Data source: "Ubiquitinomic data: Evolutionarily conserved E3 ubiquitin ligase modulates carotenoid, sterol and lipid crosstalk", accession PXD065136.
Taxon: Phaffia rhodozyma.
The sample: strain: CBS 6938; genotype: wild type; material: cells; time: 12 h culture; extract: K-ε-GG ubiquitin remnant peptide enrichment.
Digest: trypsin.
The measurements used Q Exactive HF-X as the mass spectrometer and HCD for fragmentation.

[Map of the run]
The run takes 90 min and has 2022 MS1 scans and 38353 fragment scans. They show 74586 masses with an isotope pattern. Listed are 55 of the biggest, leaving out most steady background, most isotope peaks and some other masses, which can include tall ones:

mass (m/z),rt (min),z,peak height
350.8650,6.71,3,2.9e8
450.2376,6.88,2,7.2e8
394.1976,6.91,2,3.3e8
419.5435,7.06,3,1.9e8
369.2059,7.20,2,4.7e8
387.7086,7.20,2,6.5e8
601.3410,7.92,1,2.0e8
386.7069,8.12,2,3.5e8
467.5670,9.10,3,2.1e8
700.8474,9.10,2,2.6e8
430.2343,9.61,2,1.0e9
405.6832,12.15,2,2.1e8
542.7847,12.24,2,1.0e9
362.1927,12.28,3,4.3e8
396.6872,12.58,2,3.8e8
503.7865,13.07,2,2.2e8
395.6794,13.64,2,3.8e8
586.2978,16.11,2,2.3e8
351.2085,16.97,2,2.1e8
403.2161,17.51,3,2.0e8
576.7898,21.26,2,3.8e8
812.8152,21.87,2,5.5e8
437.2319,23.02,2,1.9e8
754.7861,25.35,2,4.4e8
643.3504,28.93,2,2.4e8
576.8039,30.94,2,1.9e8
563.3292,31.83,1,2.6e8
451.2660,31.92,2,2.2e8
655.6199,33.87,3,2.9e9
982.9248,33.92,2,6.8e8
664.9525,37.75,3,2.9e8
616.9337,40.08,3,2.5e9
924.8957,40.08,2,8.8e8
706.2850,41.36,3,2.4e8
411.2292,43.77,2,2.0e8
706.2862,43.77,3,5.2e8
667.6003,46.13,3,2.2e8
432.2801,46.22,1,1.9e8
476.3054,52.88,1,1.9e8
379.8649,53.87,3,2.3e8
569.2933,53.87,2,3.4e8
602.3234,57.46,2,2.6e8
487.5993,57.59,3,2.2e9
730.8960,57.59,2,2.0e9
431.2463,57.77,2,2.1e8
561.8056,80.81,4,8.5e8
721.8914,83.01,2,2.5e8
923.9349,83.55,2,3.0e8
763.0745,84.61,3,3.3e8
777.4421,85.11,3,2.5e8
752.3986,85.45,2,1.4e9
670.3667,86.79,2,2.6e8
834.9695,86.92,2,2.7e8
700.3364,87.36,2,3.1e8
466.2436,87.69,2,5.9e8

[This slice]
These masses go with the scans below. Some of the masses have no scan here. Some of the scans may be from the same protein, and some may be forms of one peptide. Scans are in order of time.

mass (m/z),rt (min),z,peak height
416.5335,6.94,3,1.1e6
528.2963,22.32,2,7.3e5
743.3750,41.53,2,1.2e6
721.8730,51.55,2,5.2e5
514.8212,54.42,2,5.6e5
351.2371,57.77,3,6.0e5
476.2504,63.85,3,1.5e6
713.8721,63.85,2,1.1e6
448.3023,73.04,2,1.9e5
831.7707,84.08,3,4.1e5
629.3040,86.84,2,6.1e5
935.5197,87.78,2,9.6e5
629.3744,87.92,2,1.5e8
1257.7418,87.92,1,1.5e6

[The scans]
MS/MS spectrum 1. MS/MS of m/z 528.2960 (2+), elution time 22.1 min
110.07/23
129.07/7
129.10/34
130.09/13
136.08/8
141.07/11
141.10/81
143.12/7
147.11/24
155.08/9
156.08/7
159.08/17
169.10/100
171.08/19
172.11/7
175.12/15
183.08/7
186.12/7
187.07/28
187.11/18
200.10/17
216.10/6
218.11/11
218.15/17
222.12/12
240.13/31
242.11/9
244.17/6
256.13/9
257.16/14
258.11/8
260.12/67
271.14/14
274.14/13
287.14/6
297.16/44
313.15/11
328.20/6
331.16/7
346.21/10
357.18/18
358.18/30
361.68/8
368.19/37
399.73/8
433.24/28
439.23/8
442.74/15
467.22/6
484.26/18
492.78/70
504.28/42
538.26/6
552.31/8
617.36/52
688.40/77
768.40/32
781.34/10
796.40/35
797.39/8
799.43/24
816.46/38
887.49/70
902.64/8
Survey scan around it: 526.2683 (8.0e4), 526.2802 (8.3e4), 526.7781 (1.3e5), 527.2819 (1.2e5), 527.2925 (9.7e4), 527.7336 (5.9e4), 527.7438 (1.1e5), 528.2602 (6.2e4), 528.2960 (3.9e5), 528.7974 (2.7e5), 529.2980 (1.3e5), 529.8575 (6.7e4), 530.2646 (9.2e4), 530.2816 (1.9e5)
Assignment: APAQALASQAK (confidence 99%)
Fragment ions:
110.07/23 unknown
129.07/7 unknown
129.10/34 y1-H2O
130.09/13 y1-NH3
136.08/8 unknown
141.07/11 int(AS-H2O)
141.10/81 a2
143.12/7 unknown
147.11/24 y1
155.08/9 unknown
156.08/7 unknown
159.08/17 int(AS)
169.10/100 b2
171.08/19 unknown
172.11/7 int(AQ-CO)
175.12/15 unknown
183.08/7 unknown
186.12/7 unknown
187.07/28 unknown
187.11/18 unknown
200.10/17 int(AQ)
216.10/6 int(SQ)
218.11/11 unknown
218.15/17 y2
222.12/12 b3-H2O
240.13/31 b3
242.11/9 unknown
244.17/6 unknown
256.13/9 unknown
257.16/14 unknown
258.11/8 unknown
260.12/67 unknown
271.14/14 int(AQA)
274.14/13 unknown
287.14/6 int(ASQ)
297.16/44 int(PAQ)
313.15/11 unknown
328.20/6 y3-H2O
331.16/7 unknown
346.21/10 y3
357.18/18 unknown
358.18/30 unknown
361.68/8 unknown
368.19/37 b4
399.73/8 y8-H2O²⁺
433.24/28 y4
439.23/8 b5
442.74/15 unknown
467.22/6 unknown
484.26/18 y10-NH3²⁺
492.78/70 y10²⁺
504.28/42 y5
538.26/6 unknown
552.31/8 b6
617.36/52 y6
688.40/77 y7
768.40/32 unknown
781.34/10 unknown
796.40/35 unknown
797.39/8 unknown
799.43/24 y8-NH3
816.46/38 y8
887.49/70 y9
902.64/8 unknown

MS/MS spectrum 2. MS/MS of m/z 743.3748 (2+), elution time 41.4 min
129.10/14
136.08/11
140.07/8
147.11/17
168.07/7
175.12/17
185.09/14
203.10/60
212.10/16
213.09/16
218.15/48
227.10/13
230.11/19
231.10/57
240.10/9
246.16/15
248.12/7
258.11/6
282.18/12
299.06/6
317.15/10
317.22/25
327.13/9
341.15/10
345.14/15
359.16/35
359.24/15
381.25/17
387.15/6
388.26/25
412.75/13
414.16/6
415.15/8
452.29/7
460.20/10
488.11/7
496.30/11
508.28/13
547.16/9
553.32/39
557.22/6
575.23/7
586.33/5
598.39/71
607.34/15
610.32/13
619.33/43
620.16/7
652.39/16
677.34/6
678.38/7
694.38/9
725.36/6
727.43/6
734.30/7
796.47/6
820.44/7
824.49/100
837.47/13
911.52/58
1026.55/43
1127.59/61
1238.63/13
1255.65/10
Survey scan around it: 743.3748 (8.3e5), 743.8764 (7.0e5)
Assignment: TEQTDSPEPLAVAK (confidence 99%)
Fragment ions:
129.10/14 y1-H2O
136.08/11 unknown
140.07/8 unknown
147.11/17 y1
168.07/7 unknown
175.12/17 unknown
185.09/14 int(SP)
203.10/60 a2
212.10/16 int(QT-H2O)
213.09/16 b2-H2O
218.15/48 y2
227.10/13 int(PE)
230.11/19 int(QT)
231.10/57 b2
240.10/9 int(EQ-H2O)
246.16/15 unknown
248.12/7 unknown
258.11/6 int(EQ)
282.18/12 int(PLA)
299.06/6 unknown
317.15/10 unknown
317.22/25 y3
327.13/9 int(QTD-H2O)
341.15/10 b3-H2O
345.14/15 int(QTD)
359.16/35 b3
359.24/15 unknown
381.25/17 int(PLAV)
387.15/6 unknown
388.26/25 y4
412.75/13 y8²⁺
414.16/6 unknown
415.15/8 unknown
452.29/7 int(PLAVA)
460.20/10 b4
488.11/7 unknown
496.30/11 unknown
508.28/13 int(PEPLA)
547.16/9 unknown
553.32/39 unknown
557.22/6 b5-H2O
575.23/7 b5
586.33/5 unknown
598.39/71 y6
607.34/15 int(PEPLAV)
610.32/13 unknown
619.33/43 y12-H2O²⁺
620.16/7 unknown
652.39/16 unknown
677.34/6 unknown
678.38/7 unknown
694.38/9 unknown
725.36/6 unknown
727.43/6 y7
734.30/7 unknown
796.47/6 unknown
820.44/7 unknown
824.49/100 y8
837.47/13 unknown
911.52/58 y9
1026.55/43 y10
1127.59/61 y11
1238.63/13 y12-NH3
1255.65/10 y12

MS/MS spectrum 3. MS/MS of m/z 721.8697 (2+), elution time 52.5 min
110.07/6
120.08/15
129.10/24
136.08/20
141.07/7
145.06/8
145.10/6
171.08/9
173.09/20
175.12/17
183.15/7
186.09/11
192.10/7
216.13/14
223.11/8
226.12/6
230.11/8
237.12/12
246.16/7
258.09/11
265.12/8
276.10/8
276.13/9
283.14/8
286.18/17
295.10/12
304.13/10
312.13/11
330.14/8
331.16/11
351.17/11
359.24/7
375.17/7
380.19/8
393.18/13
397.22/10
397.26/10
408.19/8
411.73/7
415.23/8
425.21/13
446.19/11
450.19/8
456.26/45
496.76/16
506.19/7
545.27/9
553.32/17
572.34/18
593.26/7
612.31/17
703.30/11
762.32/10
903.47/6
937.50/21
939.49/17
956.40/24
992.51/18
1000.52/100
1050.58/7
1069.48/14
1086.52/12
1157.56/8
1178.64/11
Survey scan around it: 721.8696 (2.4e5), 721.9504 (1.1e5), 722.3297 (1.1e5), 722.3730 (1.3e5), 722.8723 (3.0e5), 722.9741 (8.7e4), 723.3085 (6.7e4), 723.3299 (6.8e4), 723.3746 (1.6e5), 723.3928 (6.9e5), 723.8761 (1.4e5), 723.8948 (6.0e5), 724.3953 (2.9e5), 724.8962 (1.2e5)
Assignment: TALAM[Oxidation]GADDAIHIK (confidence 90%)
Fragment ions:
110.07/6 Imm-H
120.08/15 unknown
129.10/24 y1-H2O
136.08/20 unknown
141.07/7 unknown
145.06/8 unknown
145.10/6 a2
171.08/9 unknown
173.09/20 b2
175.12/17 unknown
183.15/7 unknown
186.09/11 unknown
192.10/7 unknown
216.13/14 unknown
223.11/8 unknown
226.12/6 unknown
230.11/8 unknown
237.12/12 unknown
246.16/7 unknown
258.09/11 unknown
265.12/8 unknown
276.10/8 unknown
276.13/9 unknown
283.14/8 unknown
286.18/17 b3
295.10/12 unknown
304.13/10 unknown
312.13/11 unknown
330.14/8 unknown
331.16/11 unknown
351.17/11 unknown
359.24/7 unknown
375.17/7 unknown
380.19/8 unknown
393.18/13 unknown
397.22/10 unknown
397.26/10 y3
408.19/8 unknown
411.73/7 unknown
415.23/8 unknown
425.21/13 unknown
446.19/11 unknown
450.19/8 unknown
456.26/45 unknown
496.76/16 unknown
506.19/7 unknown
545.27/9 unknown
553.32/17 unknown
572.34/18 unknown
593.26/7 unknown
612.31/17 unknown
703.30/11 unknown
762.32/10 unknown
903.47/6 unknown
937.50/21 unknown
939.49/17 y9
956.40/24 unknown
992.51/18 unknown
1000.52/100 unknown
1050.58/7 unknown
1069.48/14 unknown
1086.52/12 y10
1157.56/8 y11
1178.64/11 unknown

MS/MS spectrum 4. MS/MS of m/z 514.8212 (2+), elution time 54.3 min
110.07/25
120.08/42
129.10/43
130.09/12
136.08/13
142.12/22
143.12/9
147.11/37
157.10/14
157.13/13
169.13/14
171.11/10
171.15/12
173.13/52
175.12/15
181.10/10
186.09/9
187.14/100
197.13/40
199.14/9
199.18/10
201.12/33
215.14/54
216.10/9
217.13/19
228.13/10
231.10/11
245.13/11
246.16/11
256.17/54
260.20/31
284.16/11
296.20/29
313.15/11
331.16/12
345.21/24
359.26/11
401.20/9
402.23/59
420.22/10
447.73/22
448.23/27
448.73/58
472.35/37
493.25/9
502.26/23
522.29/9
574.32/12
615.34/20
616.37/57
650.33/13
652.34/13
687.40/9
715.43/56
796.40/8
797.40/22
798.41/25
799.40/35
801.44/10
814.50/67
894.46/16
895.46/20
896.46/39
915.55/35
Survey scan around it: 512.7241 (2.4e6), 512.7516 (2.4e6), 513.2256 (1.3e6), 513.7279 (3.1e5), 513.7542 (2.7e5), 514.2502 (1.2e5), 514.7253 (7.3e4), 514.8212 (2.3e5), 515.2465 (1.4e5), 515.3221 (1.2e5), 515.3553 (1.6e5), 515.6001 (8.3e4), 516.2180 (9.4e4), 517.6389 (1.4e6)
Assignment: ITVVTIGPTK (confidence 99%)
Fragment ions:
110.07/25 unknown
120.08/42 unknown
129.10/43 y1-H2O
130.09/12 y1-NH3
136.08/13 unknown
142.12/22 unknown
143.12/9 unknown
147.11/37 y1
157.10/14 unknown
157.13/13 unknown
169.13/14 unknown
171.11/10 unknown
171.15/12 unknown
173.13/52 unknown
175.12/15 unknown
181.10/10 unknown
186.09/9 unknown
187.14/100 a2
197.13/40 b2-H2O
199.14/9 unknown
199.18/10 unknown
201.12/33 unknown
215.14/54 b2
216.10/9 unknown
217.13/19 unknown
228.13/10 unknown
231.10/11 unknown
245.13/11 unknown
246.16/11 unknown
256.17/54 unknown
260.20/31 unknown
284.16/11 unknown
296.20/29 b3-H2O
313.15/11 unknown
331.16/12 unknown
345.21/24 y3
359.26/11 unknown
401.20/9 unknown
402.23/59 y4
420.22/10 unknown
447.73/22 unknown
448.23/27 unknown
448.73/58 unknown
472.35/37 unknown
493.25/9 unknown
502.26/23 unknown
522.29/9 unknown
574.32/12 unknown
615.34/20 unknown
616.37/57 y6
650.33/13 unknown
652.34/13 unknown
687.40/9 unknown
715.43/56 y7
796.40/8 unknown
797.40/22 unknown
798.41/25 unknown
799.40/35 unknown
801.44/10 unknown
814.50/67 y8
894.46/16 unknown
895.46/20 unknown
896.46/39 unknown
915.55/35 y9

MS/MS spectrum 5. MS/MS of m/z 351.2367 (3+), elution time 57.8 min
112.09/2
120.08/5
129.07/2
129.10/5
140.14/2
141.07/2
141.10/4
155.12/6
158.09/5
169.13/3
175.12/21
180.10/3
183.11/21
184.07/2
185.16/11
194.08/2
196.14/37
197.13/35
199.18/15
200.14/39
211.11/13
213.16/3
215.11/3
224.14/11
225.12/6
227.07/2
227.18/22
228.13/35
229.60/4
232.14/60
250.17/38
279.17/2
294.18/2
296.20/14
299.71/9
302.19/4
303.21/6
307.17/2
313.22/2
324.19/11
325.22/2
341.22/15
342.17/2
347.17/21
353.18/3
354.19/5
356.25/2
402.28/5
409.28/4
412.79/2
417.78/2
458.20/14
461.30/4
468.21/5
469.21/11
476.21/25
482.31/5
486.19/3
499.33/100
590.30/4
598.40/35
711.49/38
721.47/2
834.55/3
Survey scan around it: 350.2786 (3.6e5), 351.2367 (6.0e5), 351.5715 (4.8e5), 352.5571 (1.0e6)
Assignment: LNILVPVKR (confidence 99%)
Fragment ions:
112.09/2 Imm-R-NH3
120.08/5 unknown
129.07/2 unknown
129.10/5 unknown
140.14/2 unknown
141.07/2 unknown
141.10/4 unknown
155.12/6 unknown
158.09/5 y1-NH3
169.13/3 int(VP-CO)
175.12/21 y1
180.10/3 unknown
183.11/21 unknown
184.07/2 unknown
185.16/11 int(LV-CO)
194.08/2 unknown
196.14/37 unknown
197.13/35 int(VP)
199.18/15 int(IL-CO)
200.14/39 a2
211.11/13 b2-NH3
213.16/3 int(LV)
215.11/3 unknown
224.14/11 unknown
225.12/6 unknown
227.07/2 unknown
227.18/22 int(IL)
228.13/35 b2
229.60/4 unknown
232.14/60 unknown
250.17/38 y4²⁺
279.17/2 unknown
294.18/2 unknown
296.20/14 int(VPV)
299.71/9 y5²⁺
302.19/4 unknown
303.21/6 y2
307.17/2 unknown
313.22/2 a3
324.19/11 b3-NH3
325.22/2 int(PVK)
341.22/15 b3
342.17/2 unknown
347.17/21 unknown
353.18/3 unknown
354.19/5 unknown
356.25/2 y6²⁺
402.28/5 y3
409.28/4 int(LVPV)
412.79/2 y7²⁺
417.78/2 unknown
458.20/14 unknown
461.30/4 y8-NH3²⁺
468.21/5 unknown
469.21/11 unknown
476.21/25 unknown
482.31/5 y4-NH3
486.19/3 unknown
499.33/100 y4
590.30/4 unknown
598.40/35 y5
711.49/38 y6
721.47/2 unknown
834.55/3 unknown

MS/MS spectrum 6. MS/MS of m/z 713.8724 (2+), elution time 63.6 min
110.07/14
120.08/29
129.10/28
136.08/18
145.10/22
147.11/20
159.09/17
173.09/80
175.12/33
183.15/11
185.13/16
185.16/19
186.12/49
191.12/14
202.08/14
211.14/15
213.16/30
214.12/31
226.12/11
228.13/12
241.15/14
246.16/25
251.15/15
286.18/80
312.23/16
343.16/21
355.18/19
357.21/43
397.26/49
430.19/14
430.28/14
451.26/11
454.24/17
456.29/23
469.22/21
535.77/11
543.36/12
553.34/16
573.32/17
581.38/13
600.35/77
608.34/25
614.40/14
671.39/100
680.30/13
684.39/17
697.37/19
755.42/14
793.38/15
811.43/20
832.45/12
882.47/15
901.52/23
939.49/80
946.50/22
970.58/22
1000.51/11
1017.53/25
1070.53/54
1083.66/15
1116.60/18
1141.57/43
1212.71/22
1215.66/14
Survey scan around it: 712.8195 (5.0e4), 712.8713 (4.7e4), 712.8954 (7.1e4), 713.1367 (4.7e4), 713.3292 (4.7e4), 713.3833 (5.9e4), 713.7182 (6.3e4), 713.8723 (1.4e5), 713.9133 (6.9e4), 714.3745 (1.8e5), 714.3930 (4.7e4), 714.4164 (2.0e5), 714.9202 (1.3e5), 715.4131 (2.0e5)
Compared with scan 3, the neutral mass is about 15.99 Da lighter. Shared peaks include that scan's b2, b3, y3 and y9. Moved by the same mass: scan 3's y10 to 1070.53, y11 to 1141.57.
Assignment: TALAMGADDAIHIK (confidence 99%)
Fragment ions:
110.07/14 Imm-H
120.08/29 unknown
129.10/28 y1-H2O
136.08/18 unknown
145.10/22 a2
147.11/20 y1
159.09/17 unknown
173.09/80 b2
175.12/33 unknown
183.15/11 unknown
185.13/16 unknown
185.16/19 unknown
186.12/49 unknown
191.12/14 unknown
202.08/14 unknown
211.14/15 unknown
213.16/30 unknown
214.12/31 unknown
226.12/11 unknown
228.13/12 unknown
241.15/14 unknown
246.16/25 unknown
251.15/15 unknown
286.18/80 b3
312.23/16 unknown
343.16/21 unknown
355.18/19 unknown
357.21/43 b4
397.26/49 y3
430.19/14 unknown
430.28/14 unknown
451.26/11 unknown
454.24/17 unknown
456.29/23 unknown
469.22/21 unknown
535.77/11 y10²⁺
543.36/12 unknown
553.34/16 unknown
573.32/17 unknown
581.38/13 y5
600.35/77 unknown
608.34/25 unknown
614.40/14 unknown
671.39/100 unknown
680.30/13 unknown
684.39/17 unknown
697.37/19 unknown
755.42/14 unknown
793.38/15 unknown
811.43/20 y7
832.45/12 unknown
882.47/15 y8
901.52/23 unknown
939.49/80 y9
946.50/22 unknown
970.58/22 unknown
1000.51/11 unknown
1017.53/25 unknown
1070.53/54 y10
1083.66/15 unknown
1116.60/18 unknown
1141.57/43 y11
1212.71/22 unknown
1215.66/14 unknown

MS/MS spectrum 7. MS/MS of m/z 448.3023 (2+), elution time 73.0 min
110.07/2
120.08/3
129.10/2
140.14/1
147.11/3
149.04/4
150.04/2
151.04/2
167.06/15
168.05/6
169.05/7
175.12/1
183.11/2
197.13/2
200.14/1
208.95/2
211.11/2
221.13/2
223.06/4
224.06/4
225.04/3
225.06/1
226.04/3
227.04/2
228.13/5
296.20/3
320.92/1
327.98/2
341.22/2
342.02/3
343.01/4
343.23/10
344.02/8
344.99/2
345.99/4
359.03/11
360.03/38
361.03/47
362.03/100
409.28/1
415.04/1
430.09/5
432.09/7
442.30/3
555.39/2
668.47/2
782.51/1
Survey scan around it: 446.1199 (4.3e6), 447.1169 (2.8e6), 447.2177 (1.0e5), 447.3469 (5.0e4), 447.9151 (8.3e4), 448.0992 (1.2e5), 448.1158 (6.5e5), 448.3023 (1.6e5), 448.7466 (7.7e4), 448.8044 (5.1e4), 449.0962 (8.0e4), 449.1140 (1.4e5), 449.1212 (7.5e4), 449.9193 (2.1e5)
Against scan 5, the neutral mass is about 156.10 Da lighter. Shared peaks include that scan's b2 and b3. Shifted by that mass: that scan's y2 to 147.11 (y1 here), y4 to 343.23 (y3 here), y5 to 442.30 (y4 here), y6 to 555.39 (y5 here).
Assignment: LNILVPVK (confidence 90%)
Fragment ions:
110.07/2 unknown
120.08/3 unknown
129.10/2 y1-H2O
140.14/1 unknown
147.11/3 y1
149.04/4 unknown
150.04/2 unknown
151.04/2 unknown
167.06/15 unknown
168.05/6 unknown
169.05/7 unknown
175.12/1 unknown
183.11/2 unknown
197.13/2 unknown
200.14/1 a2
208.95/2 unknown
211.11/2 b2-NH3
221.13/2 unknown
223.06/4 unknown
224.06/4 unknown
225.04/3 unknown
225.06/1 unknown
226.04/3 unknown
227.04/2 unknown
228.13/5 b2
296.20/3 unknown
320.92/1 unknown
327.98/2 unknown
341.22/2 b3
342.02/3 unknown
343.01/4 unknown
343.23/10 y3
344.02/8 unknown
344.99/2 unknown
345.99/4 unknown
359.03/11 unknown
360.03/38 unknown
361.03/47 unknown
362.03/100 unknown
409.28/1 unknown
415.04/1 unknown
430.09/5 unknown
432.09/7 unknown
442.30/3 y4
555.39/2 y5
668.47/2 y6
782.51/1 y7

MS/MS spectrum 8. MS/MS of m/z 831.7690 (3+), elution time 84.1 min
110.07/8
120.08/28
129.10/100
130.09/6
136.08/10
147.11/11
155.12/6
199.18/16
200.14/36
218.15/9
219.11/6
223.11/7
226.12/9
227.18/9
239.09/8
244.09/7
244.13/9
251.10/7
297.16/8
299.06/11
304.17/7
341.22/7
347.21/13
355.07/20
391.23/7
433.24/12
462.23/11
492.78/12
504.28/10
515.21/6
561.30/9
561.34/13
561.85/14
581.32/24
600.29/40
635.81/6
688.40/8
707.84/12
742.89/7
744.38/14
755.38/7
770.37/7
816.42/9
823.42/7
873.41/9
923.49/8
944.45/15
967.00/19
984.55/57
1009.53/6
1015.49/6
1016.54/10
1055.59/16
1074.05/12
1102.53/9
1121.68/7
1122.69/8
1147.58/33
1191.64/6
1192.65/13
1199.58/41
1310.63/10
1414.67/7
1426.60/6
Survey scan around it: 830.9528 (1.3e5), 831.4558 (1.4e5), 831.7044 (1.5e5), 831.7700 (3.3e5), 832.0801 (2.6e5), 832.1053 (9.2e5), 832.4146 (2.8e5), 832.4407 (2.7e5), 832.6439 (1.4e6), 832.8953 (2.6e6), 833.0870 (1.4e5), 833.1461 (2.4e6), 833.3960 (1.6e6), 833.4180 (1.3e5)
Relative to scan 1, the neutral mass is about 1437.71 Da heavier. The peaks in common include scan 1's y1, y2, y4, y5, y7 and y10²⁺.
Assignment: AKFDVSTLFGEDKAPAQALASQAK (confidence 99%)
Fragment ions:
110.07/8 unknown
120.08/28 Imm-F
129.10/100 y1-H2O
130.09/6 y1-NH3
136.08/10 unknown
147.11/11 y1
155.12/6 unknown
199.18/16 unknown
200.14/36 b2
218.15/9 y2
219.11/6 unknown
223.11/7 b4-NH3²⁺
226.12/9 unknown
227.18/9 unknown
239.09/8 unknown
244.09/7 unknown
244.13/9 y5-NH3²⁺
251.10/7 unknown
297.16/8 int(PAQ)
299.06/11 unknown
304.17/7 unknown
341.22/7 unknown
347.21/13 b3
355.07/20 unknown
391.23/7 unknown
433.24/12 y4
462.23/11 b4
492.78/12 y10²⁺
504.28/10 y5
515.21/6 unknown
561.30/9 b5
561.34/13 unknown
561.85/14 unknown
581.32/24 unknown
600.29/40 unknown
635.81/6 unknown
688.40/8 y7
707.84/12 unknown
742.89/7 y15²⁺
744.38/14 unknown
755.38/7 b14²⁺
770.37/7 unknown
816.42/9 y16²⁺
823.42/7 unknown
873.41/9 unknown
923.49/8 y18²⁺
944.45/15 unknown
967.00/19 y19²⁺
984.55/57 y10
1009.53/6 b9
1015.49/6 unknown
1016.54/10 y20²⁺
1055.59/16 y11
1074.05/12 y21²⁺
1102.53/9 unknown
1121.68/7 unknown
1122.69/8 unknown
1147.58/33 y22²⁺
1191.64/6 unknown
1192.65/13 unknown
1199.58/41 unknown
1310.63/10 b12
1414.67/7 unknown
1426.60/6 unknown

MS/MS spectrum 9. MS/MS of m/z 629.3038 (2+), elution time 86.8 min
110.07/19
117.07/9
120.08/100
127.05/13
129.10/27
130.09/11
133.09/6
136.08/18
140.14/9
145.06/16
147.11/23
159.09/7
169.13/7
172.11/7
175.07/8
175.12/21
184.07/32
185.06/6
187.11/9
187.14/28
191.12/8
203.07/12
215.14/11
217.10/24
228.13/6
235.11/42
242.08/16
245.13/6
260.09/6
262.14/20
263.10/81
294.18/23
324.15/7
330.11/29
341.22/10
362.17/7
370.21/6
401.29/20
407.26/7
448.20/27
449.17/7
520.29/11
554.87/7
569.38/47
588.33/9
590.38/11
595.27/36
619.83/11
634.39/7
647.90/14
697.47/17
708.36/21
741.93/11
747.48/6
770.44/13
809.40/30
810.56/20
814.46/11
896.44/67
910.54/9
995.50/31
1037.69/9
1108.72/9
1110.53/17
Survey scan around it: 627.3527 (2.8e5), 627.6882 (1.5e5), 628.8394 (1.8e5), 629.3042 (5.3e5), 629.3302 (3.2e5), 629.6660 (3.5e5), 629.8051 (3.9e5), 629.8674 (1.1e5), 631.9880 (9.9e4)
Assignment: FDVSTLFGEDK (confidence 99%)
Fragment ions:
110.07/19 unknown
117.07/9 unknown
120.08/100 Imm-F
127.05/13 unknown
129.10/27 y1-H2O
130.09/11 y1-NH3
133.09/6 unknown
136.08/18 unknown
140.14/9 unknown
145.06/16 unknown
147.11/23 y1
159.09/7 unknown
169.13/7 unknown
172.11/7 unknown
175.07/8 unknown
175.12/21 unknown
184.07/32 unknown
185.06/6 unknown
187.11/9 int(VS)
187.14/28 int(TL-CO)
191.12/8 unknown
203.07/12 unknown
215.14/11 int(TL)
217.10/24 unknown
228.13/6 unknown
235.11/42 a2
242.08/16 unknown
245.13/6 unknown
260.09/6 unknown
262.14/20 y2
263.10/81 b2
294.18/23 unknown
324.15/7 unknown
330.11/29 unknown
341.22/10 unknown
362.17/7 b3
370.21/6 unknown
401.29/20 unknown
407.26/7 unknown
448.20/27 y4
449.17/7 int(FGED)
520.29/11 unknown
554.87/7 unknown
569.38/47 unknown
588.33/9 unknown
590.38/11 unknown
595.27/36 y5
619.83/11 unknown
634.39/7 unknown
647.90/14 unknown
697.47/17 unknown
708.36/21 y6
741.93/11 unknown
747.48/6 unknown
770.44/13 unknown
809.40/30 y7
810.56/20 unknown
814.46/11 unknown
896.44/67 y8
910.54/9 unknown
995.50/31 y9
1037.69/9 unknown
1108.72/9 unknown
1110.53/17 y10

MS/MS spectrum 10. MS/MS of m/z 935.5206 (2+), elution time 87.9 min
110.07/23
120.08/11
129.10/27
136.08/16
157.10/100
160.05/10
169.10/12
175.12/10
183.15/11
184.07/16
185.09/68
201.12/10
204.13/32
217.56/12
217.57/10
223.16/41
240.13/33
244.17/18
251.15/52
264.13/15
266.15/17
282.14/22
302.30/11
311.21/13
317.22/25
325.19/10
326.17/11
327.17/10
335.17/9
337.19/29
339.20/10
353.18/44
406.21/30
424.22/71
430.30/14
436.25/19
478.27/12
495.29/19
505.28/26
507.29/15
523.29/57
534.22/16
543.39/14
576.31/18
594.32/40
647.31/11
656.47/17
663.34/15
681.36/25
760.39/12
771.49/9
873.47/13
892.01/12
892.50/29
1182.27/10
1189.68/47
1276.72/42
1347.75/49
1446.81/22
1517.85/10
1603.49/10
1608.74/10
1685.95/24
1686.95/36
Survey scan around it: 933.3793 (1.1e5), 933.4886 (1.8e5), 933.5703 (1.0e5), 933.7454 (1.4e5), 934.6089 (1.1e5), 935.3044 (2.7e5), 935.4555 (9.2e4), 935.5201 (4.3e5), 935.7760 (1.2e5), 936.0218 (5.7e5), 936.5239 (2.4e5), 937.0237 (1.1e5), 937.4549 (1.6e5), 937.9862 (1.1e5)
Assignment: SPPAAVASPASYDLLLLGK (confidence 99%)
Fragment ions:
110.07/23 unknown
120.08/11 unknown
129.10/27 y1-H2O
136.08/16 Imm-Y
157.10/100 a2
160.05/10 unknown
169.10/12 int(PA)
175.12/10 unknown
183.15/11 unknown
184.07/16 unknown
185.09/68 b2
201.12/10 unknown
204.13/32 y2
217.56/12 unknown
217.57/10 unknown
223.16/41 unknown
240.13/33 int(PAA)
244.17/18 unknown
251.15/52 unknown
264.13/15 b3-H2O
266.15/17 int(PPA)
282.14/22 b3
302.30/11 unknown
311.21/13 unknown
317.22/25 y3
325.19/10 a4
326.17/11 unknown
327.17/10 int(ASPA)
335.17/9 b4-H2O
337.19/29 int(PPAA)
339.20/10 int(PAAV)
353.18/44 b4
406.21/30 b5-H2O
424.22/71 b5
430.30/14 y4
436.25/19 int(PPAAV)
478.27/12 unknown
495.29/19 a6
505.28/26 b6-H2O
507.29/15 int(PPAAVA)
523.29/57 b6
534.22/16 int(PASYD)
543.39/14 y5
576.31/18 b7-H2O
594.32/40 b7
647.31/11 int(PASYDL)
656.47/17 y6
663.34/15 b8-H2O
681.36/25 b8
760.39/12 b9-H2O
771.49/9 y7
873.47/13 unknown
892.01/12 y18²⁺
892.50/29 unknown
1182.27/10 unknown
1189.68/47 y11
1276.72/42 y12
1347.75/49 y13
1446.81/22 y14
1517.85/10 y15
1603.49/10 unknown
1608.74/10 unknown
1685.95/24 y17
1686.95/36 y17 isotope

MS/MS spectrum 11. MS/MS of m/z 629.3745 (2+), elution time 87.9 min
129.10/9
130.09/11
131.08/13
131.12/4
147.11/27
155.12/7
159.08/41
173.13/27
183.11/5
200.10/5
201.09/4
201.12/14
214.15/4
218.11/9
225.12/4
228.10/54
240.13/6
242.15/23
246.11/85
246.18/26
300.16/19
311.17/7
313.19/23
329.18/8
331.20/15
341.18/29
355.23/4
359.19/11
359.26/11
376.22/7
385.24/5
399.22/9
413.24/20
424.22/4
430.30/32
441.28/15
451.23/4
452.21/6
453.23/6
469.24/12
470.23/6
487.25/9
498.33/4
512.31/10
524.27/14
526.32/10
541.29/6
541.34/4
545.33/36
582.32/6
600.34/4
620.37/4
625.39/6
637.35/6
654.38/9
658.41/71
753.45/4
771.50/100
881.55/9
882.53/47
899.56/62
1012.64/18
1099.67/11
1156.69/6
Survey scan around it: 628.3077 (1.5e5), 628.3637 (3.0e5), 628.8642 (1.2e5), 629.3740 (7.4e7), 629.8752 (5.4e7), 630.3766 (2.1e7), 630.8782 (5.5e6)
Assignment: TGSLQLLDALVK (confidence 99%)
Fragment ions:
129.10/9 y1-H2O
130.09/11 y1-NH3
131.08/13 a2
131.12/4 unknown
147.11/27 y1
155.12/7 unknown
159.08/41 b2
173.13/27 int(SL-CO)
183.11/5 int(SL-H2O)
200.10/5 unknown
201.09/4 unknown
201.12/14 int(SL)
214.15/4 int(LQ-CO)
218.11/9 a3
225.12/4 unknown
228.10/54 b3-H2O
240.13/6 unknown
242.15/23 int(LQ)
246.11/85 b3
246.18/26 y2
300.16/19 int(LDA)
311.17/7 int(SLQ-H2O)
313.19/23 unknown
329.18/8 int(SLQ)
331.20/15 a4
341.18/29 b4-H2O
355.23/4 int(LQL)
359.19/11 b4
359.26/11 y3
376.22/7 unknown
385.24/5 unknown
399.22/9 int(DALV)
413.24/20 int(LLDA)
424.22/4 unknown
430.30/32 y4
441.28/15 y8-H2O²⁺
451.23/4 unknown
452.21/6 unknown
453.23/6 unknown
469.24/12 b5-H2O
470.23/6 b5-NH3
487.25/9 b5
498.33/4 unknown
512.31/10 unknown
524.27/14 unknown
526.32/10 unknown
541.29/6 unknown
541.34/4 y10-H2O²⁺
545.33/36 y5
582.32/6 b6-H2O
600.34/4 b6
620.37/4 precursor-H2O²⁺
625.39/6 unknown
637.35/6 unknown
654.38/9 unknown
658.41/71 y6
753.45/4 unknown
771.50/100 y7
881.55/9 y8-H2O
882.53/47 y8-NH3
899.56/62 y8
1012.64/18 y9
1099.67/11 y10
1156.69/6 y11

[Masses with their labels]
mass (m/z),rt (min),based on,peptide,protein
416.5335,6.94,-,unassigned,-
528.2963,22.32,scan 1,APAQALASQAK,Elongation factor 3 (A0A0F7SH72)
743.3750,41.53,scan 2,TEQTDSPEPLAVAK,Probable electron transfer flavoprotein subunit beta (A0A0F7SLP4)
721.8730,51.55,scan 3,TALAM[Oxidation]GADDAIHIK,Probable electron transfer flavoprotein subunit beta (A0A0F7SLP4)
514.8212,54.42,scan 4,ITVVTIGPTK,Probable electron transfer flavoprotein subunit beta (A0A0F7SLP4)
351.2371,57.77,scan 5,LNILVPVKR,Probable electron transfer flavoprotein subunit beta (A0A0F7SLP4)
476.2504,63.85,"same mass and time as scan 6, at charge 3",TALAMGADDAIHIK,Probable electron transfer flavoprotein subunit beta (A0A0F7SLP4)
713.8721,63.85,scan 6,TALAMGADDAIHIK,Probable electron transfer flavoprotein subunit beta (A0A0F7SLP4)
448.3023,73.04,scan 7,LNILVPVK,Probable electron transfer flavoprotein subunit beta (A0A0F7SLP4)
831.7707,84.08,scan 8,AKFDVSTLFGEDKAPAQALASQAK,Elongation factor 3 (A0A0F7SH72)
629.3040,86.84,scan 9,FDVSTLFGEDK,Elongation factor 3 (A0A0F7SH72)
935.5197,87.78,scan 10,SPPAAVASPASYDLLLLGK,Probable electron transfer flavoprotein subunit beta (A0A0F7SLP4)
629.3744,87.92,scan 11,TGSLQLLDALVK,Elongation factor 3 (A0A0F7SH72)
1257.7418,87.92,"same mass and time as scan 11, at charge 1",TGSLQLLDALVK,Elongation factor 3 (A0A0F7SH72)

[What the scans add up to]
- Scans 1, 8, 9 and 11: 4 peptides of Elongation factor 3 (A0A0F7SH72, Phaffia rhodozyma). These scans cover residues 2-25 and 141-152 of its 1040 residues.
- Scans 2, 3, 4, 5, 6, 7 and 10: 6 peptides of Probable electron transfer flavoprotein subunit beta (A0A0F7SLP4, Phaffia rhodozyma). These scans cover residues 9-17, 72-81, 88-115 and 123-141 of its 275 residues.